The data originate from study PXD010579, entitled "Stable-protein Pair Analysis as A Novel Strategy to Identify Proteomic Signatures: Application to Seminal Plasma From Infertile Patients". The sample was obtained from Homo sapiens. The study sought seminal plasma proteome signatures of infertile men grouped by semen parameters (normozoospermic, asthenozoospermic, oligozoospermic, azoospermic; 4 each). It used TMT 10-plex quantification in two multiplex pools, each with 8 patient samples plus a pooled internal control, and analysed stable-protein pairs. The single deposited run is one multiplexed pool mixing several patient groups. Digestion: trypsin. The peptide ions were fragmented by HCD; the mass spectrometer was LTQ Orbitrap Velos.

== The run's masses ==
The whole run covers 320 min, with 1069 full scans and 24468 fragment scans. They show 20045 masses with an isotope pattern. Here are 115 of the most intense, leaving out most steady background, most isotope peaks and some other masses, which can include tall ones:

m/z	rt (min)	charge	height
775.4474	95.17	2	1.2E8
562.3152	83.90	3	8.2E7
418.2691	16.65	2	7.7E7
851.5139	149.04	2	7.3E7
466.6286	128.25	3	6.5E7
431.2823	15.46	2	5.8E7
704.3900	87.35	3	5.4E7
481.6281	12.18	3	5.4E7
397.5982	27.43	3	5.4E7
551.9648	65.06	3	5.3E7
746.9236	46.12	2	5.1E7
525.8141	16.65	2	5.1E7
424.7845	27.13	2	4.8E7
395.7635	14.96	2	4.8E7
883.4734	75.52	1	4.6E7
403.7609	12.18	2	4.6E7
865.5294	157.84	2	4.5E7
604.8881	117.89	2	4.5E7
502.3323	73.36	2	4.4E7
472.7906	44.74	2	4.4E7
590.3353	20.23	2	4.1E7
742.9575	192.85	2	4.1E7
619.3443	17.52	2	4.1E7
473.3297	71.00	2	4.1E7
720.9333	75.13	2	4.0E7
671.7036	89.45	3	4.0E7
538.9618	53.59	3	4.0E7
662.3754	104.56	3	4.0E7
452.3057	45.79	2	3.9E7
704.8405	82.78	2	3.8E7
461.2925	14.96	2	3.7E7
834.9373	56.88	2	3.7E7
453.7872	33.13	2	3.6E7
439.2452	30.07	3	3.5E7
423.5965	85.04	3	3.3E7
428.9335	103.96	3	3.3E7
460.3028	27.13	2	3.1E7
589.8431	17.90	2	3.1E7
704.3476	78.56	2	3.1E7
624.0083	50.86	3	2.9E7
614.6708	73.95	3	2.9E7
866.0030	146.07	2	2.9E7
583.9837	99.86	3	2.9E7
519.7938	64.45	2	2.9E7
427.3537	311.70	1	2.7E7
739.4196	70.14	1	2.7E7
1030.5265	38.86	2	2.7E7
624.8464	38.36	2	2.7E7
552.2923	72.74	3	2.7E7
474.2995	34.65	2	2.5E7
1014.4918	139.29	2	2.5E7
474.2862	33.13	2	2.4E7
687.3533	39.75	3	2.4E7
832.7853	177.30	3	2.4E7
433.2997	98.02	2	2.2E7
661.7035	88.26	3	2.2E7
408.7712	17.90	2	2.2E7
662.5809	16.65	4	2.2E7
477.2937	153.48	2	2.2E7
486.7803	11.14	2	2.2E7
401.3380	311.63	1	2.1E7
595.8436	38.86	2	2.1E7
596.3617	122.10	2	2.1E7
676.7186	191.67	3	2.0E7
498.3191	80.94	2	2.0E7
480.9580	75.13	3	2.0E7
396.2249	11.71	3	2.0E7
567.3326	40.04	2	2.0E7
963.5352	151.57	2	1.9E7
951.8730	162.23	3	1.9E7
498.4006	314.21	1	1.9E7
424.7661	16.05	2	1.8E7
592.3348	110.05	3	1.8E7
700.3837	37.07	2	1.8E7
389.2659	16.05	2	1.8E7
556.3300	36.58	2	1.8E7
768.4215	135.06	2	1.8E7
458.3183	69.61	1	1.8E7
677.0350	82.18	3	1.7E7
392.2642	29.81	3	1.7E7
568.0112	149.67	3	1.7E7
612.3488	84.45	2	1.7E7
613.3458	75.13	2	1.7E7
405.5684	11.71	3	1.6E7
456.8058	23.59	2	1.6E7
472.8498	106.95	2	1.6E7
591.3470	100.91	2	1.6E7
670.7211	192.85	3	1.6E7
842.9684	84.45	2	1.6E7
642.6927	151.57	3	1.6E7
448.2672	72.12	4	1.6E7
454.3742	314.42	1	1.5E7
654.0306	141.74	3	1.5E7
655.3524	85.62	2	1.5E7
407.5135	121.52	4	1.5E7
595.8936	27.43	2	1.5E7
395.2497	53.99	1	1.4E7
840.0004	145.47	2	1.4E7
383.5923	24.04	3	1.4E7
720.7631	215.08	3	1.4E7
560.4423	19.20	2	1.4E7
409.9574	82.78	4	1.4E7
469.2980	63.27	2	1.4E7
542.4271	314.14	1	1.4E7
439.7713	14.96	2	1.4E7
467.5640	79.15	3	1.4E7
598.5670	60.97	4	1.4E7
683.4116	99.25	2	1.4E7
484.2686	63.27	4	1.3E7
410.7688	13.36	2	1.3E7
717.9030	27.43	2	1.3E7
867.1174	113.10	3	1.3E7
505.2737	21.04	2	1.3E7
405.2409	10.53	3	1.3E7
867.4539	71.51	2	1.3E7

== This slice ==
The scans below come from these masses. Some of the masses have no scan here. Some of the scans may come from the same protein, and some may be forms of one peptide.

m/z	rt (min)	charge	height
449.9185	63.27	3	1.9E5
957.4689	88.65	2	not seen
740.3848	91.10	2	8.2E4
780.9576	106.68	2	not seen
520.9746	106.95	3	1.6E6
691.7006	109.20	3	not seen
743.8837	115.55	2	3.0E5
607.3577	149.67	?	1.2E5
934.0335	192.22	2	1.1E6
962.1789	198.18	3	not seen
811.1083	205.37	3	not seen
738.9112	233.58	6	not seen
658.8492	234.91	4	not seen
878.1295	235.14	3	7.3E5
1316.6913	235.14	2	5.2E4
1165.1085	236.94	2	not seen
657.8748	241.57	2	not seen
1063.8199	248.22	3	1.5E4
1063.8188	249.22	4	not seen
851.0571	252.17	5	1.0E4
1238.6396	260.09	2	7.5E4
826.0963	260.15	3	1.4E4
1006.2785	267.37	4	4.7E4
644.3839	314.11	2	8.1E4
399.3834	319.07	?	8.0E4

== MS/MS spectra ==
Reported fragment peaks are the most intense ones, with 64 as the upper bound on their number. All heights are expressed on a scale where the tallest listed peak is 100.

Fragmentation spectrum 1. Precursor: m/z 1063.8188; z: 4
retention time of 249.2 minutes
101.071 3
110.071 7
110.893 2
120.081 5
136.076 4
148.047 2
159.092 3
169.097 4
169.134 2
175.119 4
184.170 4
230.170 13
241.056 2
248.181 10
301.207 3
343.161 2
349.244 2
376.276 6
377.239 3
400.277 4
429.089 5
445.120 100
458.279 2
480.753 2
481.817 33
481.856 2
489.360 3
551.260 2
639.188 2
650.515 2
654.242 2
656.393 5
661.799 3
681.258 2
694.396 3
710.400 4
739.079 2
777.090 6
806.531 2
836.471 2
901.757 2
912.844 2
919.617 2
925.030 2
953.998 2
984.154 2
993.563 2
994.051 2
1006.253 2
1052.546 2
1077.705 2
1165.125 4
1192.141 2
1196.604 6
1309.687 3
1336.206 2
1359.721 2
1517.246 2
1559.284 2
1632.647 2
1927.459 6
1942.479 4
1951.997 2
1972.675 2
Top hit: (+229.16)-YSLTYIYTGLSK(+229.16)HVEDVPAFQALGSLNDLQFFR selected as M+1 - 90%
What each peak is: 230.170 -> intact tag, 110.071 -> imm H, 777.090 -> b_16+++, 1196.604 -> y_10, 120.081 -> imm F, 710.400 -> y_5, 175.119 -> y_1, 136.076 -> imm Y, 1165.125 -> b_16++, 1309.687 -> y_11, 694.396 -> b_4, 101.071 -> imm Q, 993.563 -> b_13++, 1359.721 -> b_32+++, 1052.546 -> y_8, 925.030 -> b_12++

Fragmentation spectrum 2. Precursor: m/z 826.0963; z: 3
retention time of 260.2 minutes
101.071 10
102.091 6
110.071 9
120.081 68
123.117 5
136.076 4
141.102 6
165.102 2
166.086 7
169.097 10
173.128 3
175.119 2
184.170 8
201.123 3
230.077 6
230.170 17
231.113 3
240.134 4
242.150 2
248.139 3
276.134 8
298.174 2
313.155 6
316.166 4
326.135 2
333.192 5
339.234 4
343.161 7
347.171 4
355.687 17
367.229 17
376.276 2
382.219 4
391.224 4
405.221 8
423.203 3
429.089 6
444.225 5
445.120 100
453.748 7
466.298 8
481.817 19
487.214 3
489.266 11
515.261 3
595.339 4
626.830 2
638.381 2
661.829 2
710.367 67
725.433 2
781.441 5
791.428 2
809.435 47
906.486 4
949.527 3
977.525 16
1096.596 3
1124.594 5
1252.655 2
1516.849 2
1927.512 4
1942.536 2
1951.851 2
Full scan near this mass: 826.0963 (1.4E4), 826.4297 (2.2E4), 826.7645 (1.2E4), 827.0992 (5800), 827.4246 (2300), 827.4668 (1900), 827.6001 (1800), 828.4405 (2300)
Top hit: (+229.16)-HVEDVPAFQALGSLNDLQFF - 99%
What each peak is: 120.081 -> imm F, 710.367 -> b_4, 809.435 -> b_5, 230.170 -> intact tag, 367.229 -> b_1, 355.687 -> b_4++, 977.525 -> b_7, 489.266 -> b_7++, 169.097 -> int(PA), 101.071 -> imm Q, 110.071 -> imm H, 466.298 -> b_2, 276.134 -> int(FQ), 405.221 -> b_5++, 453.748 -> b_6++, 343.161 -> int(LND), 166.086 -> y_1, 141.102 -> int(PA-CO), 230.077 -> int(ND), 313.155 -> y_2, 1124.594 -> b_8, 444.225 -> int(PAFQ), 781.441 -> a_5, 595.339 -> b_3, 339.234 -> a_1, 347.171 -> int(AFQ), 906.486 -> b_6, 316.166 -> int(PAF), 1096.596 -> a_8, 201.123 -> int(SL), 949.527 -> a_7, 515.261 -> int(PAFQA), 173.128 -> int(SL-CO), 423.203 -> y_3-H2O, 248.139 -> int(FQ-CO), 626.830 -> b_9++, 791.428 -> b_5-H2O, 242.150 -> int(LQ), 1252.655 -> b_9, 298.174 -> b_3++

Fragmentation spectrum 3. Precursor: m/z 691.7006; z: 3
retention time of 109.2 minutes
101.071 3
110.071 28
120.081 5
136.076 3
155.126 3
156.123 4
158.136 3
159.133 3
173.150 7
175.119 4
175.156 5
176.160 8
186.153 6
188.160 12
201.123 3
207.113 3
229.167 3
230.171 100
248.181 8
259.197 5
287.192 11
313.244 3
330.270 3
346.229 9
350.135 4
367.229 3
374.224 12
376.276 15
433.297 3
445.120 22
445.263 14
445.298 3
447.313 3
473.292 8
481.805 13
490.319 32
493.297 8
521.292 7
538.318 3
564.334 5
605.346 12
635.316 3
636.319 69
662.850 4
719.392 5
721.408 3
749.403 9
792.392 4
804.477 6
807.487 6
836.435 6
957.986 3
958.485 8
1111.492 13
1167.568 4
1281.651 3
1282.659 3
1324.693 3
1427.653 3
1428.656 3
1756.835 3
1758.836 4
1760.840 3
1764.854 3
Top hit: (+229.16)-GSFDISC(+57.02)DK(+229.16)DNK(+229.16) - 99%
What each peak is: 230.171 -> intact tag, 636.319 -> b_4, 490.319 -> y_2, 376.276 -> y_1, 481.805 -> y_4++, 1111.492 -> b_8, 605.346 -> y_3, 374.224 -> b_2, 287.192 -> b_1, 749.403 -> b_5, 346.229 -> a_2, 493.297 -> a_3, 473.292 -> y_2-NH3, 521.292 -> b_3, 836.435 -> b_6, 120.081 -> imm F, 259.197 -> a_1, 719.392 -> y_8++, 792.392 -> b_10++, 350.135 -> int(SFD), 662.850 -> y_7++, 721.408 -> a_5, 201.123 -> int(IS), 1324.693 -> y_7

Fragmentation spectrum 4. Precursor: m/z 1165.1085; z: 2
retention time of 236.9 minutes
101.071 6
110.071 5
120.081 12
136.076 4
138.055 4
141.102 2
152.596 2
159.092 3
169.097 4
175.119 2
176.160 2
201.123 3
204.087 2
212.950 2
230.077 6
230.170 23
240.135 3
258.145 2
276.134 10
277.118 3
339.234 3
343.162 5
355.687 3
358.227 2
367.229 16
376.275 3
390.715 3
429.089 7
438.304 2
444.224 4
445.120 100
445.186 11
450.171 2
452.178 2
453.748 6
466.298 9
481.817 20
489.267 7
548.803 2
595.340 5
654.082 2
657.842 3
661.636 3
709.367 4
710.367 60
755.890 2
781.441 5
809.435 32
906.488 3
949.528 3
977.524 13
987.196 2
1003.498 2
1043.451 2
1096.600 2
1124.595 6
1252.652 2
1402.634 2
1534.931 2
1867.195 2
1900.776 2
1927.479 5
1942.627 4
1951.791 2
Against scan 2, the neutral mass is about 147.06 Da lighter. Recurring here: that scan's b_2, b_3, b_4, b_5, b_6, b_7, b_8 and b_9.
Top hit: (+229.16)-HVEDVPAFQALGSLNDLQF - 99%
What each peak is: 710.367 -> b_4, 809.435 -> b_5, 230.170 -> intact tag, 367.229 -> b_1, 977.524 -> b_7, 120.081 -> imm F, 276.134 -> y_2-H2O, 466.298 -> b_2, 101.071 -> imm Q, 1124.595 -> b_8, 343.162 -> int(LND), 110.071 -> imm H, 595.340 -> b_3, 781.441 -> a_5, 444.224 -> int(PAFQ), 240.135 -> int(LGS-H2O), 949.528 -> a_7, 339.234 -> a_1, 277.118 -> y_2-NH3, 906.488 -> b_6, 1252.652 -> b_9, 438.304 -> a_2, 1096.600 -> a_8, 258.145 -> int(LGS)

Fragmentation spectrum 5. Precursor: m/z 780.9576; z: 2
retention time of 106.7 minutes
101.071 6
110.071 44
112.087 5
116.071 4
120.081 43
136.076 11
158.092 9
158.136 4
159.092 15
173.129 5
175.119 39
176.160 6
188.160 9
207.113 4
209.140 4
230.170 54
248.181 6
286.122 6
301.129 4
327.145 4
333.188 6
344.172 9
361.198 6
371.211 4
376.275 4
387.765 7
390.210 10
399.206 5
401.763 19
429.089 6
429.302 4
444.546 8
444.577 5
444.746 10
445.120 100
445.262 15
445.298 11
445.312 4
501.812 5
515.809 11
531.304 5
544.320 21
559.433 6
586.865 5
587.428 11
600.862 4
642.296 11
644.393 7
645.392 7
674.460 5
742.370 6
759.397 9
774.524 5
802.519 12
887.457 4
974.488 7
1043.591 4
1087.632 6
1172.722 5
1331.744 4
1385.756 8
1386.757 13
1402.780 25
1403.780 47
Top hit: (+229.16)-K(+229.16)SQPMGLWR - 99%
What each peak is: 230.170 -> intact tag, 175.119 -> y_1, 544.320 -> b_6++, 159.092 -> imm W, 802.519 -> b_3, 515.809 -> b_5++, 587.428 -> b_1, 344.172 -> y_2-NH3, 759.397 -> y_6, 158.092 -> y_1-NH3, 974.488 -> y_8, 361.198 -> y_2, 559.433 -> a_1, 286.122 -> int(PMG), 101.071 -> imm Q, 1087.632 -> b_6, 742.370 -> y_6-NH3, 774.524 -> a_3, 531.304 -> y_4, 674.460 -> b_2, 399.206 -> int(PMGL), 112.087 -> imm R-NH3, 887.457 -> y_7, 600.862 -> b_7++

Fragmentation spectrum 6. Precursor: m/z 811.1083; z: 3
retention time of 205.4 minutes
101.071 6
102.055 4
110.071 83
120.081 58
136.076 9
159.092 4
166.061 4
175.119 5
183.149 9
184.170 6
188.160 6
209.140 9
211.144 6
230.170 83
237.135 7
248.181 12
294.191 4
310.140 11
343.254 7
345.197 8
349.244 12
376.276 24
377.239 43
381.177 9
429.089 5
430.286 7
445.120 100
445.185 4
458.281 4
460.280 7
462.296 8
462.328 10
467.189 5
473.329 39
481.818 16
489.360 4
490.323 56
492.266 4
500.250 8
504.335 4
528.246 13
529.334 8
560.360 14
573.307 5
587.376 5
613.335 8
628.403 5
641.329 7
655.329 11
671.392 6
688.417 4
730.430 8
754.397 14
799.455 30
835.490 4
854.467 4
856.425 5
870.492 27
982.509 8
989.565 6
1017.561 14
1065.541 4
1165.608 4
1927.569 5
Top hit: (+229.16)-FLPPDAFIHVDDFQSPK(+229.16) - 99%
What each peak is: 230.170 -> intact tag, 110.071 -> imm H, 120.081 -> imm F, 490.323 -> b_2, 377.239 -> b_1, 473.329 -> y_2, 799.455 -> b_5, 870.492 -> b_6, 376.276 -> y_1, 1017.561 -> b_7, 560.360 -> y_3, 528.246 -> int(PPDAF), 349.244 -> a_1, 310.140 -> int(PPD), 462.328 -> a_2, 209.140 -> int(HV-CO), 381.177 -> int(PPDA), 183.149 -> int(LP-CO), 237.135 -> int(HV), 641.329 -> int(PPDAFI), 211.144 -> int(LP), 989.565 -> a_7, 101.071 -> imm Q, 671.392 -> y_4-NH3, 467.189 -> int(HVDD), 587.376 -> b_3, 688.417 -> y_4, 835.490 -> y_5, 1065.541 -> y_7

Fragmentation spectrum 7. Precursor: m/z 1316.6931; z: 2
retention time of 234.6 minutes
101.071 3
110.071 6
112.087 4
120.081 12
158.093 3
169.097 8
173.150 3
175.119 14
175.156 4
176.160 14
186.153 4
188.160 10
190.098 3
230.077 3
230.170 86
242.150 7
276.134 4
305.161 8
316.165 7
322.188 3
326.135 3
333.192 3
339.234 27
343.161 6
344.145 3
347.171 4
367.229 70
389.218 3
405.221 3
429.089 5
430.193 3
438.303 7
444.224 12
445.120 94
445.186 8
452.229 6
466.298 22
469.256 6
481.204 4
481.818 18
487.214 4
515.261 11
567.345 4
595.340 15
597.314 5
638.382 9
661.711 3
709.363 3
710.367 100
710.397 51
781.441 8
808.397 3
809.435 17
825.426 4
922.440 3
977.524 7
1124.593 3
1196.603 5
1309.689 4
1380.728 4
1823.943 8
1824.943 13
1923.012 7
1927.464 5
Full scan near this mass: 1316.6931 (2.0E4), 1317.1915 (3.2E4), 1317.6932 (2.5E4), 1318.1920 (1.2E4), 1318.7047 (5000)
Compared with scan 2, this peptide measures about 156.10 Da heavier. Recurring here: that scan's b_1, b_2, b_3, b_4, b_5, b_7 and b_8. Moved by the same mass: that scan's y_1 to 322.188 (y_2 here), y_2 to 469.256 (y_3 here).
Top hit: (+229.16)-HVEDVPAFQALGSLNDLQFFR - 99%
What each peak is: 710.367 -> b_4, 230.170 -> intact tag, 367.229 -> b_1, 710.397 -> y_5, 339.234 -> a_1, 466.298 -> b_2, 809.435 -> b_5, 595.340 -> b_3, 175.119 -> y_1, 1824.943 -> y_16 iso1, 444.224 -> int(PAFQ), 120.081 -> imm F, 515.261 -> int(PAFQA), 1823.943 -> y_16, 781.441 -> a_5, 169.097 -> int(PA), 305.161 -> y_2-NH3, 316.165 -> int(PAF), 242.150 -> int(LQ), 977.524 -> b_7, 438.303 -> a_2, 469.256 -> y_3, 452.229 -> y_3-NH3, 343.161 -> int(LND), 110.071 -> imm H, 597.314 -> y_4, 1196.603 -> y_10, 347.171 -> int(AFQ), 276.134 -> int(FQ), 567.345 -> a_3, 825.426 -> y_6, 112.087 -> imm R-NH3, 1309.689 -> y_11, 1380.728 -> y_12, 430.193 -> int(SLND), 326.135 -> int(VED-H2O), 1124.593 -> b_8, 922.440 -> y_7-NH3, 230.077 -> int(ND), 389.218 -> int(LQF), 101.071 -> imm Q, 808.397 -> y_6-NH3, 344.145 -> int(VED), 322.188 -> y_2, 158.093 -> y_1-NH3

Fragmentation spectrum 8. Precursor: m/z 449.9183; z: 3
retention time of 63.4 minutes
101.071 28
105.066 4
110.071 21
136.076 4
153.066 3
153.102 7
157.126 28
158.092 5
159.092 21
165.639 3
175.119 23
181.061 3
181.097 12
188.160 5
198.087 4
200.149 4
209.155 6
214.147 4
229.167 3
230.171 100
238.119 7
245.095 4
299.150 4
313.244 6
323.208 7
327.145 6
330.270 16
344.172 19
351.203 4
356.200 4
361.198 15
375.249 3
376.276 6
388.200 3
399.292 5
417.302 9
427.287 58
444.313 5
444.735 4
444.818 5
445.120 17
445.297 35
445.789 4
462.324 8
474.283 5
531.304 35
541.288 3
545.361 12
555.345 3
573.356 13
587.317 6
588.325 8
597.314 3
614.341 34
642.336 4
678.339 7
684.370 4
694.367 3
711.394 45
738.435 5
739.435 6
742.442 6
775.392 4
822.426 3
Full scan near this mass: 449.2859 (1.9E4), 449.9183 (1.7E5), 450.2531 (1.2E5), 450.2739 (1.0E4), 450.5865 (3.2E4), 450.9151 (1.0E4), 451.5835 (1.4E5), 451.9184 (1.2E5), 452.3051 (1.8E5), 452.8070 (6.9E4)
Compared with scan 5, this peptide measures about 213.17 Da lighter. Recurring here: that scan's y_1, y_2 and y_4.
Top hit: K(+229.16)SQPM(+15.99)GLWR - 85%; else (+229.16)-KSQPM(+15.99)GLWR - 10%
What each peak is, taking the likeliest candidate: 230.171 -> intact tag, 427.287 -> b_2-H2O, 711.394 -> y_6-CH4SO, 531.304 -> y_4, 445.297 -> b_2, 614.341 -> y_5-CH4SO, 101.071 -> imm Q, 175.119 -> y_1, 159.092 -> imm W, 344.172 -> y_2-NH3, 330.270 -> a_1, 361.198 -> y_2, 573.356 -> b_3, 545.361 -> a_3, 417.302 -> a_2, 678.339 -> y_5, 587.317 -> b_8++, 158.092 -> y_1-NH3, 474.283 -> y_3, 775.392 -> y_6, 214.147 -> b_2-H2O++, 356.200 -> y_6-CH4SO++, 388.200 -> y_6++, 555.345 -> b_3-H2O

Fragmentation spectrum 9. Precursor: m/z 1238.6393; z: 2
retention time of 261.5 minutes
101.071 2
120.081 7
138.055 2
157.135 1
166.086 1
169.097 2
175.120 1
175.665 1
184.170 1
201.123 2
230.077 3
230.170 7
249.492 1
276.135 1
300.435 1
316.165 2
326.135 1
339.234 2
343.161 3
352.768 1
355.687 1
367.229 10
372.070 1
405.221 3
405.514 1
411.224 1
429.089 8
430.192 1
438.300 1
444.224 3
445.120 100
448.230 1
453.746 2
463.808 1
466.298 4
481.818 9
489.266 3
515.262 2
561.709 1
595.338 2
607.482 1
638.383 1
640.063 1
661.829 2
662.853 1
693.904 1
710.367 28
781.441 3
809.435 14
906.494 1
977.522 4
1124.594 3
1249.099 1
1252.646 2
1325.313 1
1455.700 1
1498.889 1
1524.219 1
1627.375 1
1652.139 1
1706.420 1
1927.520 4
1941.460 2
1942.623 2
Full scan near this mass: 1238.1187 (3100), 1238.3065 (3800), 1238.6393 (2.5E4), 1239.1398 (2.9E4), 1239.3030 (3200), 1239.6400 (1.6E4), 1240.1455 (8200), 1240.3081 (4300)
The same neutral mass as scan 2, in a different charge state. Recurring here: scan 2's b_3, b_4, b_5, b_6, b_7, b_8, b_9 and y_1.
Top hit: (+229.16)-HVEDVPAFQALGSLNDLQFF - 99%
What each peak is: 710.367 -> b_4, 809.435 -> b_5, 367.229 -> b_1, 230.170 -> intact tag, 120.081 -> imm F, 977.522 -> b_7, 466.298 -> b_2, 444.224 -> int(PAFQ), 343.161 -> int(LND), 781.441 -> a_5, 1124.594 -> b_8, 595.338 -> b_3, 316.165 -> int(PAF), 515.262 -> int(PAFQA), 339.234 -> a_1, 101.071 -> imm Q, 1252.646 -> b_9, 438.300 -> a_2, 906.494 -> b_6, 166.086 -> y_1, 430.192 -> int(SLND)

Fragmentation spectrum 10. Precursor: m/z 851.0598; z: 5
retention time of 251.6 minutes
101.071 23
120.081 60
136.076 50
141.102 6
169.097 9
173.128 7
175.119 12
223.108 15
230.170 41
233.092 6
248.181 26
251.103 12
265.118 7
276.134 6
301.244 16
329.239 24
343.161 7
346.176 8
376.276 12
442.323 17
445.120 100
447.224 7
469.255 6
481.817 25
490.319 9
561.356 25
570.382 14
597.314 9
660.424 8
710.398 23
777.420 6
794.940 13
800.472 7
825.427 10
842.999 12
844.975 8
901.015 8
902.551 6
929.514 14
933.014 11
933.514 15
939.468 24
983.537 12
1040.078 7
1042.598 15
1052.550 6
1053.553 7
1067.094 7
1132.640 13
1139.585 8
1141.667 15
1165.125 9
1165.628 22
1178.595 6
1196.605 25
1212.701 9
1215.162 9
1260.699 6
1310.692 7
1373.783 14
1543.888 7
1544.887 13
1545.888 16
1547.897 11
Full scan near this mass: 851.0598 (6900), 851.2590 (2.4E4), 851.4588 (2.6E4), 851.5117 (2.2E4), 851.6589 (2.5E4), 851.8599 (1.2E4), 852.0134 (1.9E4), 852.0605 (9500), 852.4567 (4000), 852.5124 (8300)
Compared with scan 7, this peptide measures about 1618.89 Da heavier. Recurring here: scan 7's y_1, y_3, y_4, y_5, y_6 and y_10.
Top hit: (+229.16)-YSLTYIYTGLSK(+229.16)HVEDVPAFQALGSLNDLQFFR - 90%
What each peak is: 120.081 -> imm F, 136.076 -> imm Y, 230.170 -> intact tag, 1196.605 -> y_10, 939.468 -> y_7, 710.398 -> y_5, 101.071 -> imm Q, 1165.628 -> b_16++ iso1, 175.119 -> y_1, 825.427 -> y_6, 597.314 -> y_4, 1165.125 -> b_16++, 1139.585 -> y_9, 1310.692 -> b_31+++, 343.161 -> int(LND), 1053.553 -> y_8 iso1, 1052.550 -> y_8, 469.255 -> y_3, 1178.595 -> y_10-H2O

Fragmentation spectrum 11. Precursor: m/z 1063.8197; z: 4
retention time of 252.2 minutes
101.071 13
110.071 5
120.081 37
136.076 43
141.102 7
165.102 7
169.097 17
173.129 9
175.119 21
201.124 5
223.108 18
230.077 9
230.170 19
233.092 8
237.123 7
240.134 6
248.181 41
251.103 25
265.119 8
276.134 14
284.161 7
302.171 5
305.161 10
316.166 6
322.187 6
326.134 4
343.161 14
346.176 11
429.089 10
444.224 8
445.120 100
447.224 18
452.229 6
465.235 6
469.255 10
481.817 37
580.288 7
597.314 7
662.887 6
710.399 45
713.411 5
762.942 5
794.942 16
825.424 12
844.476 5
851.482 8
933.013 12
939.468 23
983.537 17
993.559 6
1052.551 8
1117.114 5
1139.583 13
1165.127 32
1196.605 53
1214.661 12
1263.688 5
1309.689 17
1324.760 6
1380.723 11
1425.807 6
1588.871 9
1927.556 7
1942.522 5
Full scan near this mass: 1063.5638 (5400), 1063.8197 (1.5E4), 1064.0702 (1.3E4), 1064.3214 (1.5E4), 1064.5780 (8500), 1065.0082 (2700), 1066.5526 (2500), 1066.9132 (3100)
Top hit: (+229.16)-YSLTYIYTGLSK(+229.16)HVEDVPAFQALGSLNDLQFFR selected as M+1 - 90%
What each peak is: 1196.605 -> y_10, 710.399 -> y_5, 136.076 -> imm Y, 120.081 -> imm F, 1165.127 -> b_16++, 939.468 -> y_7, 175.119 -> y_1, 230.170 -> intact tag, 1309.689 -> y_11, 169.097 -> int(PA), 343.161 -> int(LND), 276.134 -> int(FQ), 101.071 -> imm Q, 1139.583 -> y_9, 1214.661 -> b_17++, 825.424 -> y_6, 1380.723 -> y_12, 469.255 -> y_3, 305.161 -> y_2-NH3, 173.129 -> int(SL-CO), 230.077 -> int(ND), 265.119 -> int(TY), 1052.551 -> y_8, 444.224 -> int(PAFQ), 237.123 -> int(TY-CO), 141.102 -> int(PA-CO), 284.161 -> int(SLT-H2O), 580.288 -> y_4-NH3, 597.314 -> y_4, 993.559 -> b_13++, 465.235 -> int(SLTY), 322.187 -> y_2, 316.166 -> int(PAF), 452.229 -> y_3-NH3, 201.124 -> int(SL), 110.071 -> imm H, 302.171 -> int(SLT)

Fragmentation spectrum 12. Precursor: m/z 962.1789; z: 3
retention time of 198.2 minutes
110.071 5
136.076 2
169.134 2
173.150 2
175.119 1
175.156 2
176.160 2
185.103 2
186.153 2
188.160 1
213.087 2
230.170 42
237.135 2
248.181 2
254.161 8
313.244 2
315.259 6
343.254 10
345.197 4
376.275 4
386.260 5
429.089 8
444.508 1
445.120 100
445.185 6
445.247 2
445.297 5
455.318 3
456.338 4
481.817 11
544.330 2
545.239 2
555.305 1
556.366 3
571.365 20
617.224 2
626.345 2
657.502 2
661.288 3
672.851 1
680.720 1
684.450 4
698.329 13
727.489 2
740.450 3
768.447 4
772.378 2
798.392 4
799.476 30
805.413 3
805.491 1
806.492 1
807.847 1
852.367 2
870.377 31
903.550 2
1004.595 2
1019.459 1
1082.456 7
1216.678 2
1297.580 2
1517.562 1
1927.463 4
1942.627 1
Top hit: (+229.16)-LLDLDPRPTMDGDPDTPK(+229.16)PVSF - 90%
What each peak is: 230.170 -> intact tag, 799.476 -> b_5, 571.365 -> b_3, 698.329 -> int(PRPTMD), 343.254 -> b_1, 315.259 -> a_1, 684.450 -> b_4, 456.338 -> b_2, 768.447 -> int(PDTPK(+229.16)), 556.366 -> int(TPK(+229.16)), 1216.678 -> y_9, 617.224 -> int(PTMDGD), 1004.595 -> y_7, 903.550 -> y_6, 806.492 -> y_5

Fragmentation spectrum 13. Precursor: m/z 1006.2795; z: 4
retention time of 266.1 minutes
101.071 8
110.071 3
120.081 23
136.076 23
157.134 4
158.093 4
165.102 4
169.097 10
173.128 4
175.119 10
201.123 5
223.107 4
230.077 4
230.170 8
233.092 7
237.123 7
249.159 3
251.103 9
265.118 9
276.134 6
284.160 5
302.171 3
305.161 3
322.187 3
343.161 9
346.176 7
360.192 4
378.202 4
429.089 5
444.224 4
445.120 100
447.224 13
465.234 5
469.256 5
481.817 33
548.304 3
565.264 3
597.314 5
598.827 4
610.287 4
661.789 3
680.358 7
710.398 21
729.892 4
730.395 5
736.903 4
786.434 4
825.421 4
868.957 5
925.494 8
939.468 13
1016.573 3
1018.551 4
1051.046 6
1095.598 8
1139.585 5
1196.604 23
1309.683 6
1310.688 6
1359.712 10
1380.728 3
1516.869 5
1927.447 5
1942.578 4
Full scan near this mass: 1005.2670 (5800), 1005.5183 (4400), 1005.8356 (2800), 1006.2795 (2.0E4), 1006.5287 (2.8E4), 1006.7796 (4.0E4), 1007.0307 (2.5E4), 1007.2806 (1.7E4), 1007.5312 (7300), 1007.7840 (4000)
Compared with scan 10, the neutral mass is about 229.17 Da lighter. Recurring here: that scan's y_1, y_3, y_4, y_5, y_6, y_7, y_9 and y_10.
Top hit: YSLTYIYTGLSK(+229.16)HVEDVPAFQALGSLNDLQFFR - 90%
What each peak is: 1196.604 -> y_10, 136.076 -> imm Y, 120.081 -> imm F, 710.398 -> y_5, 939.468 -> y_7, 447.224 -> b_4-H2O, 175.119 -> y_1, 251.103 -> b_2, 343.161 -> int(LND), 101.071 -> imm Q, 230.170 -> intact tag, 233.092 -> b_2-H2O, 346.176 -> b_3-H2O, 1310.688 -> y_11 iso1, 1309.683 -> y_11, 284.160 -> int(SLT-H2O), 465.234 -> b_4, 469.256 -> y_3, 597.314 -> y_4, 1139.585 -> y_9, 223.107 -> a_2, 378.202 -> int(LTY), 444.224 -> int(PAFQ), 825.421 -> y_6, 610.287 -> b_5-H2O, 360.192 -> int(LTY-H2O), 158.093 -> y_1-NH3, 302.171 -> int(SLT), 110.071 -> imm H, 1380.728 -> y_12, 305.161 -> y_2-NH3, 322.187 -> y_2

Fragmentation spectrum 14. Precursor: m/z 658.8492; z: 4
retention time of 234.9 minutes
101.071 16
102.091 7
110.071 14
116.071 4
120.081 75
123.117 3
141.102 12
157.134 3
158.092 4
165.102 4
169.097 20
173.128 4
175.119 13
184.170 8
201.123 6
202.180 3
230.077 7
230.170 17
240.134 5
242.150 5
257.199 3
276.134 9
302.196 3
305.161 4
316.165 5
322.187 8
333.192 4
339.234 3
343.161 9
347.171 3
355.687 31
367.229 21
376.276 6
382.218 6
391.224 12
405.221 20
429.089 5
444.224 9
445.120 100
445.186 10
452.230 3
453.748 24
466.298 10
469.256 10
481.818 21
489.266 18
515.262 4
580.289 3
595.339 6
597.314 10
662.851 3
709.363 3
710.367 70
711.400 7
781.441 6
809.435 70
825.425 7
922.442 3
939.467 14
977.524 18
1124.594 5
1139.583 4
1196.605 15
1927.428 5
The same neutral mass as scan 7, in a different charge state and at about the same time. Shared peaks include that scan's b_7, b_8, y_1, y_2, y_3, y_4, y_6 and y_10.
Top hit: (+229.16)-HVEDVPAFQALGSLNDLQFFR - 99%
What each peak is: 120.081 -> imm F, 710.367 -> b_4, 809.435 -> b_5, 355.687 -> b_4++, 453.748 -> b_6++, 367.229 -> b_1, 169.097 -> int(PA), 405.221 -> b_5++, 977.524 -> b_7, 489.266 -> b_7++, 230.170 -> intact tag, 101.071 -> imm Q, 1196.605 -> y_10, 110.071 -> imm H, 939.467 -> y_7, 175.119 -> y_1, 141.102 -> int(PA-CO), 466.298 -> b_2, 469.256 -> y_3, 597.314 -> y_4, 276.134 -> int(FQ), 444.224 -> int(PAFQ), 343.161 -> int(LND), 322.187 -> y_2, 230.077 -> int(ND), 825.425 -> y_6, 595.339 -> b_3, 201.123 -> int(SL), 781.441 -> a_5, 1124.594 -> b_8, 316.165 -> int(PAF), 242.150 -> int(LQ), 305.161 -> y_2-NH3, 158.092 -> y_1-NH3, 1139.583 -> y_9, 173.128 -> int(SL-CO), 515.262 -> int(PAFQA), 580.289 -> y_4-NH3, 347.171 -> int(AFQ), 452.230 -> y_3-NH3, 339.234 -> a_1, 922.442 -> y_7-NH3

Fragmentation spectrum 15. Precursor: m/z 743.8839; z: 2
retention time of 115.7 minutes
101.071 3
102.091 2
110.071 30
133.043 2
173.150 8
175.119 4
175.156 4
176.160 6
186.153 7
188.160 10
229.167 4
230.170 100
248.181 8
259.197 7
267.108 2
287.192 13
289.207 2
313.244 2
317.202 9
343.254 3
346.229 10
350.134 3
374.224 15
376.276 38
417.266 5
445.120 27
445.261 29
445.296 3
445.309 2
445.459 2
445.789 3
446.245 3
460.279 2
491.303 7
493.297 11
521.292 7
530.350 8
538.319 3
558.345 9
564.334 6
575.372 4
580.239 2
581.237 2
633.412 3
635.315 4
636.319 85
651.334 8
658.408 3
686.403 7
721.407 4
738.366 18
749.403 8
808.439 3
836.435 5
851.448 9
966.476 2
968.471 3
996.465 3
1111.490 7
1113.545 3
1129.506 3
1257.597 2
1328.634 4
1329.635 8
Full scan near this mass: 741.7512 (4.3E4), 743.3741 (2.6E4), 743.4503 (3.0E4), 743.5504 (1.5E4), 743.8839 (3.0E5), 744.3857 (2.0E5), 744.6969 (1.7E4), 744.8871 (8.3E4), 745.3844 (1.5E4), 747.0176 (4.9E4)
Relative to scan 3, the neutral mass is about 586.33 Da lighter. Shared peaks include scan 3's b_1, b_2, b_3, b_4, b_5, b_6, b_8 and y_1. Shifted by that mass: that scan's y_7 to 738.366 (y_4 here).
Top hit: (+229.16)-GSFDISC(+57.02)DK(+229.16) - 99%
What each peak is: 230.170 -> intact tag, 636.319 -> b_4, 376.276 -> y_1, 738.366 -> y_4, 374.224 -> b_2, 287.192 -> b_1, 493.297 -> a_3, 346.229 -> a_2, 851.448 -> y_5, 651.334 -> y_3, 749.403 -> b_5, 259.197 -> a_1, 521.292 -> b_3, 1111.490 -> b_8, 491.303 -> y_2, 836.435 -> b_6, 721.407 -> a_5, 968.471 -> a_7, 1113.545 -> y_7, 808.439 -> a_6, 350.134 -> int(SFD), 996.465 -> b_7, 966.476 -> y_6, 133.043 -> imm C(cam)

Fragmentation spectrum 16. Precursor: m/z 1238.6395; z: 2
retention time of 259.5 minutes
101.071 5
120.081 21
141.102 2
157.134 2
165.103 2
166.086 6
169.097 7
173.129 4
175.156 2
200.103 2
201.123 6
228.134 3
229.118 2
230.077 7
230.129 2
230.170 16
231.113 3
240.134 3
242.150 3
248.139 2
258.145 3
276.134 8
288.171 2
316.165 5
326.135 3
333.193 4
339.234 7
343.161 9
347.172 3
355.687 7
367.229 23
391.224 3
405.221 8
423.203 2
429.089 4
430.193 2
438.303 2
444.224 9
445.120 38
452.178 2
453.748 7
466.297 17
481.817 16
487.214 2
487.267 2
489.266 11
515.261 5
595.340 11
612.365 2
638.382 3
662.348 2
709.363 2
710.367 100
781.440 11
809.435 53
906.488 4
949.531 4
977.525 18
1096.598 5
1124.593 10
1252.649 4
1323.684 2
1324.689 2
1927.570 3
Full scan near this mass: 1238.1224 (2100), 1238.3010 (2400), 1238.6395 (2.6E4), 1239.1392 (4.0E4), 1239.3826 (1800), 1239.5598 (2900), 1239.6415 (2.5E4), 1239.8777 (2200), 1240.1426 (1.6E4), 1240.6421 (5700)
The same precursor as scan 9, but 2 min earlier. Recurring here: that scan's b_3, b_4, b_5, b_6, b_7, b_8, b_9 and y_1.
Top hit: (+229.16)-HVEDVPAFQALGSLNDLQFF - 99%
What each peak is: 710.367 -> b_4, 809.435 -> b_5, 367.229 -> b_1, 120.081 -> imm F, 977.525 -> b_7, 466.297 -> b_2, 230.170 -> intact tag, 781.440 -> a_5, 595.340 -> b_3, 1124.593 -> b_8, 343.161 -> int(LND), 444.224 -> int(PAFQ), 276.134 -> int(FQ), 169.097 -> int(PA), 339.234 -> a_1, 230.077 -> int(ND), 201.123 -> int(SL), 166.086 -> y_1, 101.071 -> imm Q, 1096.598 -> a_8, 316.165 -> int(PAF), 515.261 -> int(PAFQA), 1252.649 -> b_9, 949.531 -> a_7, 906.488 -> b_6, 173.129 -> int(SL-CO), 240.134 -> int(LGS-H2O), 347.172 -> int(AFQ), 258.145 -> int(LGS), 242.150 -> int(LQ), 228.134 -> int(LN), 430.193 -> int(SLND), 141.102 -> int(PA-CO), 200.103 -> int(QA), 662.348 -> b_10++, 1324.689 -> b_10 iso1, 1323.684 -> b_10, 423.203 -> y_3-H2O, 438.303 -> a_2, 229.118 -> int(VE), 248.139 -> int(FQ-CO)

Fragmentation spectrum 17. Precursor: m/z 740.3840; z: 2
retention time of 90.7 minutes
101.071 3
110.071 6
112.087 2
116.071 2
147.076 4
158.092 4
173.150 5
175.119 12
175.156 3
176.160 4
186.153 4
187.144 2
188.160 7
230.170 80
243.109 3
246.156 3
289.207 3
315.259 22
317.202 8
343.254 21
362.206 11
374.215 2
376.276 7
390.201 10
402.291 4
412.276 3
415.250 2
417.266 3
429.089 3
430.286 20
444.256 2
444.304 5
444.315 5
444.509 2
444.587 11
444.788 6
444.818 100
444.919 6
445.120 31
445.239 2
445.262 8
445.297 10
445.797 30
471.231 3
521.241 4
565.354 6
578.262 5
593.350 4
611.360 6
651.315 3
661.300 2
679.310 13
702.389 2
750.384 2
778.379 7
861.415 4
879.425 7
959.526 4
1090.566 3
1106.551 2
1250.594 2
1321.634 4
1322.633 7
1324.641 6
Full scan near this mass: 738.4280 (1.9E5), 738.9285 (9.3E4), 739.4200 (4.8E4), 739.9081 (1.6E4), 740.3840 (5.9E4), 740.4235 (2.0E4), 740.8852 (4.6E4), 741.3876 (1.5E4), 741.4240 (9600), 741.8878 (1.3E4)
Top hit: (+229.16)-C(+57.02)MGTVTLNQAR - 99%
What each peak is: 230.170 -> intact tag, 679.310 -> b_4, 175.119 -> y_1, 362.206 -> a_1, 390.201 -> b_1, 778.379 -> b_5, 879.425 -> b_6, 578.262 -> b_3, 521.241 -> b_2, 861.415 -> b_6-H2O, 959.526 -> y_9, 158.092 -> y_1-NH3, 651.315 -> a_4, 471.231 -> y_4-NH3, 246.156 -> y_2, 1090.566 -> y_10, 101.071 -> imm Q, 750.384 -> a_5, 661.300 -> b_4-H2O, 374.215 -> y_3, 112.087 -> imm R-NH3, 702.389 -> y_6, 1106.551 -> b_8

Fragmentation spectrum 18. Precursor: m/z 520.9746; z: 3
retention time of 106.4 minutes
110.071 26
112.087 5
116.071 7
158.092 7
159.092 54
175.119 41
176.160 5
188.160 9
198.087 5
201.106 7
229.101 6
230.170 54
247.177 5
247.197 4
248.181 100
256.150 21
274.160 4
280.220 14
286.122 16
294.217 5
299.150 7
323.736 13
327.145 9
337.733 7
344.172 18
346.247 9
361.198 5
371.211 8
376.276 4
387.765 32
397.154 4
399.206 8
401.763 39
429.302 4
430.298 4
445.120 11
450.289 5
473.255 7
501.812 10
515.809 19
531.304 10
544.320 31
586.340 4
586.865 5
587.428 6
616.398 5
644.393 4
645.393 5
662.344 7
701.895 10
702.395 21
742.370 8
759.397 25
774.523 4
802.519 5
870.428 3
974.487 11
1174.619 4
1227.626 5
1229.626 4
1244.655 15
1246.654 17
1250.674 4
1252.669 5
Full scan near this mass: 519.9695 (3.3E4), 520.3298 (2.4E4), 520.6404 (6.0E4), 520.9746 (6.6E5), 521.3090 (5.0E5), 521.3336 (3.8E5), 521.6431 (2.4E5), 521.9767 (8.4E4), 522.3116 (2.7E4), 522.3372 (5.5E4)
The same neutral mass as scan 5, at another charge and at about the same time. Recurring here: that scan's b_3, b_5++, b_6++, y_1, y_2, y_4, y_6 and y_8.
Top hit: (+229.16)-K(+229.16)SQPMGLWR - 99%
What each peak is: 230.170 -> intact tag, 159.092 -> imm W, 175.119 -> y_1, 401.763 -> b_3++, 544.320 -> b_6++, 759.397 -> y_6, 515.809 -> b_5++, 344.172 -> y_2-NH3, 286.122 -> int(PMG), 974.487 -> y_8, 531.304 -> y_4, 399.206 -> int(PMGL), 742.370 -> y_6-NH3, 158.092 -> y_1-NH3, 662.344 -> y_5, 337.733 -> b_2++, 587.428 -> b_1, 112.087 -> imm R-NH3, 802.519 -> b_3, 361.198 -> y_2, 450.289 -> b_4++, 294.217 -> b_1++, 774.523 -> a_3, 870.428 -> y_7-NH3

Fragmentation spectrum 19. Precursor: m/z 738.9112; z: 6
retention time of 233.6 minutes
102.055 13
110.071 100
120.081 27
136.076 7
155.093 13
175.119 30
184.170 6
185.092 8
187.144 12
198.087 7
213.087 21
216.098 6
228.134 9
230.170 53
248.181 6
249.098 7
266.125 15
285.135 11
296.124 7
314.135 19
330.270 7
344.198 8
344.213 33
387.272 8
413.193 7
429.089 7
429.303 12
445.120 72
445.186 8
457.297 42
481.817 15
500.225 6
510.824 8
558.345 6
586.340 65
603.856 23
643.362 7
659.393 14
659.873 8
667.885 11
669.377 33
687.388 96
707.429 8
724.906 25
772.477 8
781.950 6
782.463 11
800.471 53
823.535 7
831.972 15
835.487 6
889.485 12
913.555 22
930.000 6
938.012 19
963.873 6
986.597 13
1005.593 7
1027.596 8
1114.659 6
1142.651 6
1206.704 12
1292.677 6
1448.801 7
Top hit: (+229.16)-NIETIINTFHQYSVK(+229.16)LGHPDTLNQGEFK(+229.16)ELVR - 99%
What each peak is: 110.071 -> imm H, 687.388 -> b_4, 586.340 -> b_3, 800.471 -> b_5, 230.170 -> intact tag, 457.297 -> b_2, 344.213 -> b_1, 669.377 -> b_4-H2O, 175.119 -> y_1, 120.081 -> imm F, 724.906 -> y_10++, 603.856 -> y_8++, 913.555 -> b_6, 213.087 -> int(PD), 938.012 -> y_14++, 314.135 -> int(PDT), 831.972 -> y_12++, 266.125 -> int(HQ), 659.393 -> a_4, 102.055 -> imm E, 889.485 -> y_13++, 429.303 -> a_2, 1206.704 -> y_8, 782.463 -> b_5-H2O, 667.885 -> y_9++, 285.135 -> int(FH), 228.134 -> int(IN), 185.092 -> int(PD-CO), 707.429 -> int(YSVK(+229.16)), 772.477 -> a_5, 510.824 -> y_6++, 1027.596 -> b_7, 387.272 -> y_3, 198.087 -> int(NT-H2O), 296.124 -> int(PDT-H2O), 413.193 -> int(FHQ), 136.076 -> imm Y, 1448.801 -> y_10, 216.098 -> int(NT), 558.345 -> a_3, 500.225 -> int(NTFH)

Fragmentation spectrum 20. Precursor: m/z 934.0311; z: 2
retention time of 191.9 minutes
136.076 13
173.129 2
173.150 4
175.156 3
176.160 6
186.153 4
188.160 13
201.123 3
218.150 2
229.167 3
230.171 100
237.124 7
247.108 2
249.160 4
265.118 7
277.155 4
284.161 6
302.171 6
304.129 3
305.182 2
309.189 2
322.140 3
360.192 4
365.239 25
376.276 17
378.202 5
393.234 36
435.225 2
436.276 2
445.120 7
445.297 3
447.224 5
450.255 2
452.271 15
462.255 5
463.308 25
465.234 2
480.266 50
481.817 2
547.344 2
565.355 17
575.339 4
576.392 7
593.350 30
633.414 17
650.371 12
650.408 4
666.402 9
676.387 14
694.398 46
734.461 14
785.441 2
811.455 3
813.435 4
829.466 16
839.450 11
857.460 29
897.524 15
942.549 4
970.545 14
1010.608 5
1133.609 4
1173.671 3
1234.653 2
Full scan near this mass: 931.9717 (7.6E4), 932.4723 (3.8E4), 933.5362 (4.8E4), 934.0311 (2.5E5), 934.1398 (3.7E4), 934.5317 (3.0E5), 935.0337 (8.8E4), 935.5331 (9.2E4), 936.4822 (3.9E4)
Top hit: (+229.16)-YSLTYIYTGLSK(+229.16) - 99%
What each peak is: 230.171 -> intact tag, 480.266 -> b_2, 694.398 -> b_4, 393.234 -> b_1, 593.350 -> b_3, 857.460 -> b_5, 463.308 -> y_2, 365.239 -> a_1, 376.276 -> y_1, 633.414 -> y_4, 565.355 -> a_3, 829.466 -> a_5, 897.524 -> y_6, 452.271 -> a_2, 970.545 -> b_6, 734.461 -> y_5, 676.387 -> b_4-H2O, 136.076 -> imm Y, 839.450 -> b_5-H2O, 666.402 -> a_4, 265.118 -> int(TY), 576.392 -> y_3, 237.124 -> int(TY-CO), 302.171 -> int(SLT), 284.161 -> int(SLT-H2O), 462.255 -> b_2-H2O, 378.202 -> int(LTY), 1010.608 -> y_7, 249.160 -> int(YI-CO), 575.339 -> b_3-H2O, 360.192 -> int(LTY-H2O), 1133.609 -> b_7, 942.549 -> a_6, 277.155 -> int(YI), 304.129 -> int(YTG-H2O), 322.140 -> int(YTG), 1173.671 -> y_8, 201.123 -> int(SL), 445.297 -> y_2-H2O, 465.234 -> int(SLTY), 435.225 -> int(IYTG), 1234.653 -> b_8, 247.108 -> int(TY-H2O), 173.129 -> int(SL-CO)

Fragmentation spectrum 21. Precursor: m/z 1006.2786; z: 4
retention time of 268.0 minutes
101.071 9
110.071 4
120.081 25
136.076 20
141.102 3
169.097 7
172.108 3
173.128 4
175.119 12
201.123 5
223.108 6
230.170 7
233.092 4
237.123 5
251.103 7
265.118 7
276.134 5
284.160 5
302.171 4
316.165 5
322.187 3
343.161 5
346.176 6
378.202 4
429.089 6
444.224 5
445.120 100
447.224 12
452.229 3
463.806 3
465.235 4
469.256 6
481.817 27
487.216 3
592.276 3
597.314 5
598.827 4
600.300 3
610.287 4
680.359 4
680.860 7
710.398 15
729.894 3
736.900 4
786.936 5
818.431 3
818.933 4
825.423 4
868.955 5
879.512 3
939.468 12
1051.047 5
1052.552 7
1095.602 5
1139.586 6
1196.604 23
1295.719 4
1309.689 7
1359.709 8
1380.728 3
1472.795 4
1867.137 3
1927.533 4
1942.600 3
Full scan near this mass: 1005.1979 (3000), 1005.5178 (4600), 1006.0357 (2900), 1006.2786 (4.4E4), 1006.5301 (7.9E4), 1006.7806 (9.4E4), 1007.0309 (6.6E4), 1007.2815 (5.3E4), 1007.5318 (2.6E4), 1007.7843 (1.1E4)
Same precursor as scan 13, but 2 min later. Recurring here: that scan's y_4, y_5, y_6, y_7, y_9, y_10, y_11 and y_12.
Top hit: YSLTYIYTGLSK(+229.16)HVEDVPAFQALGSLNDLQFFR - 90%
What each peak is: 120.081 -> imm F, 1196.604 -> y_10, 136.076 -> imm Y, 710.398 -> y_5, 447.224 -> b_4-H2O, 939.468 -> y_7, 175.119 -> y_1, 101.071 -> imm Q, 1309.689 -> y_11, 251.103 -> b_2, 1052.552 -> y_8, 230.170 -> intact tag, 223.108 -> a_2, 469.256 -> y_3, 346.176 -> b_3-H2O, 1139.586 -> y_9, 343.161 -> int(LND), 316.165 -> int(PAF), 444.224 -> int(PAFQ), 597.314 -> y_4, 284.160 -> int(SLT-H2O), 610.287 -> b_5-H2O, 378.202 -> int(LTY), 465.235 -> b_4, 110.071 -> imm H, 233.092 -> b_2-H2O, 302.171 -> int(SLT), 825.423 -> y_6, 452.229 -> y_3-NH3, 1380.728 -> y_12, 322.187 -> y_2

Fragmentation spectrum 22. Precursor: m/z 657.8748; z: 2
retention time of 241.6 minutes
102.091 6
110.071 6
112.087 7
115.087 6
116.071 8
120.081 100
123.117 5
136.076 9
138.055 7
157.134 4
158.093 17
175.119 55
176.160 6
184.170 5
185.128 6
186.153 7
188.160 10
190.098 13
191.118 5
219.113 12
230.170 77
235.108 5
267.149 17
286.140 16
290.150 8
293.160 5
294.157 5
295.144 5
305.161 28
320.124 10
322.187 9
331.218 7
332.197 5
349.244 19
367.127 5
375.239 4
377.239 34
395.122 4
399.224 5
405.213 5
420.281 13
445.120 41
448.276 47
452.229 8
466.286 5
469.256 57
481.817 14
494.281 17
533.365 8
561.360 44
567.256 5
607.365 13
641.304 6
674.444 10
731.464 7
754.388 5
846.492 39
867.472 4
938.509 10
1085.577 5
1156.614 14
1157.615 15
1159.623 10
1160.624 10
Top hit: (+229.16)-FALLGDFFR - 99%
What each peak is: 120.081 -> imm F, 230.170 -> intact tag, 469.256 -> y_3, 175.119 -> y_1, 448.276 -> b_2, 561.360 -> b_3, 846.492 -> b_6, 377.239 -> b_1, 305.161 -> y_2-NH3, 349.244 -> a_1, 158.093 -> y_1-NH3, 267.149 -> int(FF-CO), 286.140 -> int(LGD), 420.281 -> a_2, 674.444 -> b_4, 938.509 -> y_8, 320.124 -> int(GDF), 322.187 -> y_2, 452.229 -> y_3-NH3, 533.365 -> a_3, 112.087 -> imm R-NH3, 731.464 -> b_5, 185.128 -> int(AL), 641.304 -> y_5, 295.144 -> int(FF), 754.388 -> y_6, 567.256 -> y_4-NH3, 399.224 -> int(LLGD), 157.134 -> int(AL-CO), 867.472 -> y_7

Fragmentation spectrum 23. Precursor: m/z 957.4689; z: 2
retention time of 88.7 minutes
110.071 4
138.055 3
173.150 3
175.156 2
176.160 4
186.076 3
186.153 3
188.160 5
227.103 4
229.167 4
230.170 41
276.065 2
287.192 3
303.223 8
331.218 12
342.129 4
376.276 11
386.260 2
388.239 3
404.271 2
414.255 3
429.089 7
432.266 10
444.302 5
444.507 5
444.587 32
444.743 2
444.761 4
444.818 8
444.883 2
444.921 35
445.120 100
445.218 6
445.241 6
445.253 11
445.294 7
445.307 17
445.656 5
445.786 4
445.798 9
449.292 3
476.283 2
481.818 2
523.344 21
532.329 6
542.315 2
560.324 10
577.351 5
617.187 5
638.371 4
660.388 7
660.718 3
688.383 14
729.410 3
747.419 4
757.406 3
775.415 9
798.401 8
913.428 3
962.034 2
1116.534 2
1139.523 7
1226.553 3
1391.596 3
Top hit: (+229.16)-TTQQSPEDC(+57.02)DFK(+229.16) - 99%
What each peak is: 230.170 -> intact tag, 523.344 -> y_2, 688.383 -> b_4, 331.218 -> b_1, 376.276 -> y_1, 560.324 -> b_3, 432.266 -> b_2, 775.415 -> b_5, 798.401 -> y_4, 303.223 -> a_1, 660.388 -> a_4, 1139.523 -> y_7, 532.329 -> a_3, 617.187 -> int(PEDC(+57.02)D), 747.419 -> a_5, 342.129 -> int(PED), 638.371 -> y_3, 913.428 -> y_5, 757.406 -> b_5-H2O, 1226.553 -> y_8, 414.255 -> b_2-H2O, 1391.596 -> b_10, 542.315 -> b_3-H2O, 404.271 -> a_2, 1116.534 -> b_8

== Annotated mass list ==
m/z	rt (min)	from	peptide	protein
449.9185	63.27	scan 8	K(+229.16)SQPM(+15.99)GLWR (site uncertain)	AZGP1
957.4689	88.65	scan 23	(+229.16)-TTQQSPEDC(+57.02)DFK(+229.16)	CAMP
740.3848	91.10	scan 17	(+229.16)-C(+57.02)MGTVTLNQAR	CAMP
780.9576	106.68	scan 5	(+229.16)-K(+229.16)SQPMGLWR	AZGP1
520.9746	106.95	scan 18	(+229.16)-K(+229.16)SQPMGLWR	AZGP1
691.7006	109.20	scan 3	(+229.16)-GSFDISC(+57.02)DK(+229.16)DNK(+229.16)	CAMP
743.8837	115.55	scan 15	(+229.16)-GSFDISC(+57.02)DK(+229.16)	CAMP
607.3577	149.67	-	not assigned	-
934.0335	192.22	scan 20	(+229.16)-YSLTYIYTGLSK(+229.16)	AZGP1
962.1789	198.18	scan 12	(+229.16)-LLDLDPRPTMDGDPDTPK(+229.16)PVSF	CAMP
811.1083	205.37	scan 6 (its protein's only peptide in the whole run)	(+229.16)-FLPPDAFIHVDDFQSPK(+229.16)	FUT3 (or a close relative) (rests on one peptide)
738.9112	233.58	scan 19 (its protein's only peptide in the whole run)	(+229.16)-NIETIINTFHQYSVK(+229.16)LGHPDTLNQGEFK(+229.16)ELVR	S100A9 (rests on one peptide)
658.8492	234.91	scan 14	(+229.16)-HVEDVPAFQALGSLNDLQFFR	AZGP1
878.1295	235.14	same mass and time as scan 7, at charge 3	(+229.16)-HVEDVPAFQALGSLNDLQFFR	AZGP1
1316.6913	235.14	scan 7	(+229.16)-HVEDVPAFQALGSLNDLQFFR	AZGP1
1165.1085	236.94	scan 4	(+229.16)-HVEDVPAFQALGSLNDLQF	AZGP1
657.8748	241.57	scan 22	(+229.16)-FALLGDFFR	CAMP
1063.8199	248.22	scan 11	(+229.16)-YSLTYIYTGLSK(+229.16)HVEDVPAFQALGSLNDLQFFR selected as M+1	AZGP1
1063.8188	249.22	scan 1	(+229.16)-YSLTYIYTGLSK(+229.16)HVEDVPAFQALGSLNDLQFFR selected as M+1	AZGP1
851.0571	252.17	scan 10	(+229.16)-YSLTYIYTGLSK(+229.16)HVEDVPAFQALGSLNDLQFFR	AZGP1
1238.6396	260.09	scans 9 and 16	(+229.16)-HVEDVPAFQALGSLNDLQFF	AZGP1
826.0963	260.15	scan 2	(+229.16)-HVEDVPAFQALGSLNDLQFF	AZGP1
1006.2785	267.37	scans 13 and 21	YSLTYIYTGLSK(+229.16)HVEDVPAFQALGSLNDLQFFR	AZGP1
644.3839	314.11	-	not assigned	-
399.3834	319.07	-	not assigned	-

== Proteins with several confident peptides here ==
- Scans 1, 2, 4, 5, 7, 8, 9, 10, 11, 13, 14, 16, 18, 20 and 21: 6 peptides of Zinc-alpha-2-glycoprotein (AZGP1, P25311). These scans cover residues 28-60 and 67-75 of its 298 residues.
- Scans 3, 12, 15, 17, 22 and 23: 6 peptides of Cathelicidin antimicrobial peptide (CAMP, P49913). These scans cover residues 58-79, 89-100, 108-130 and 132-140 of its 170 residues.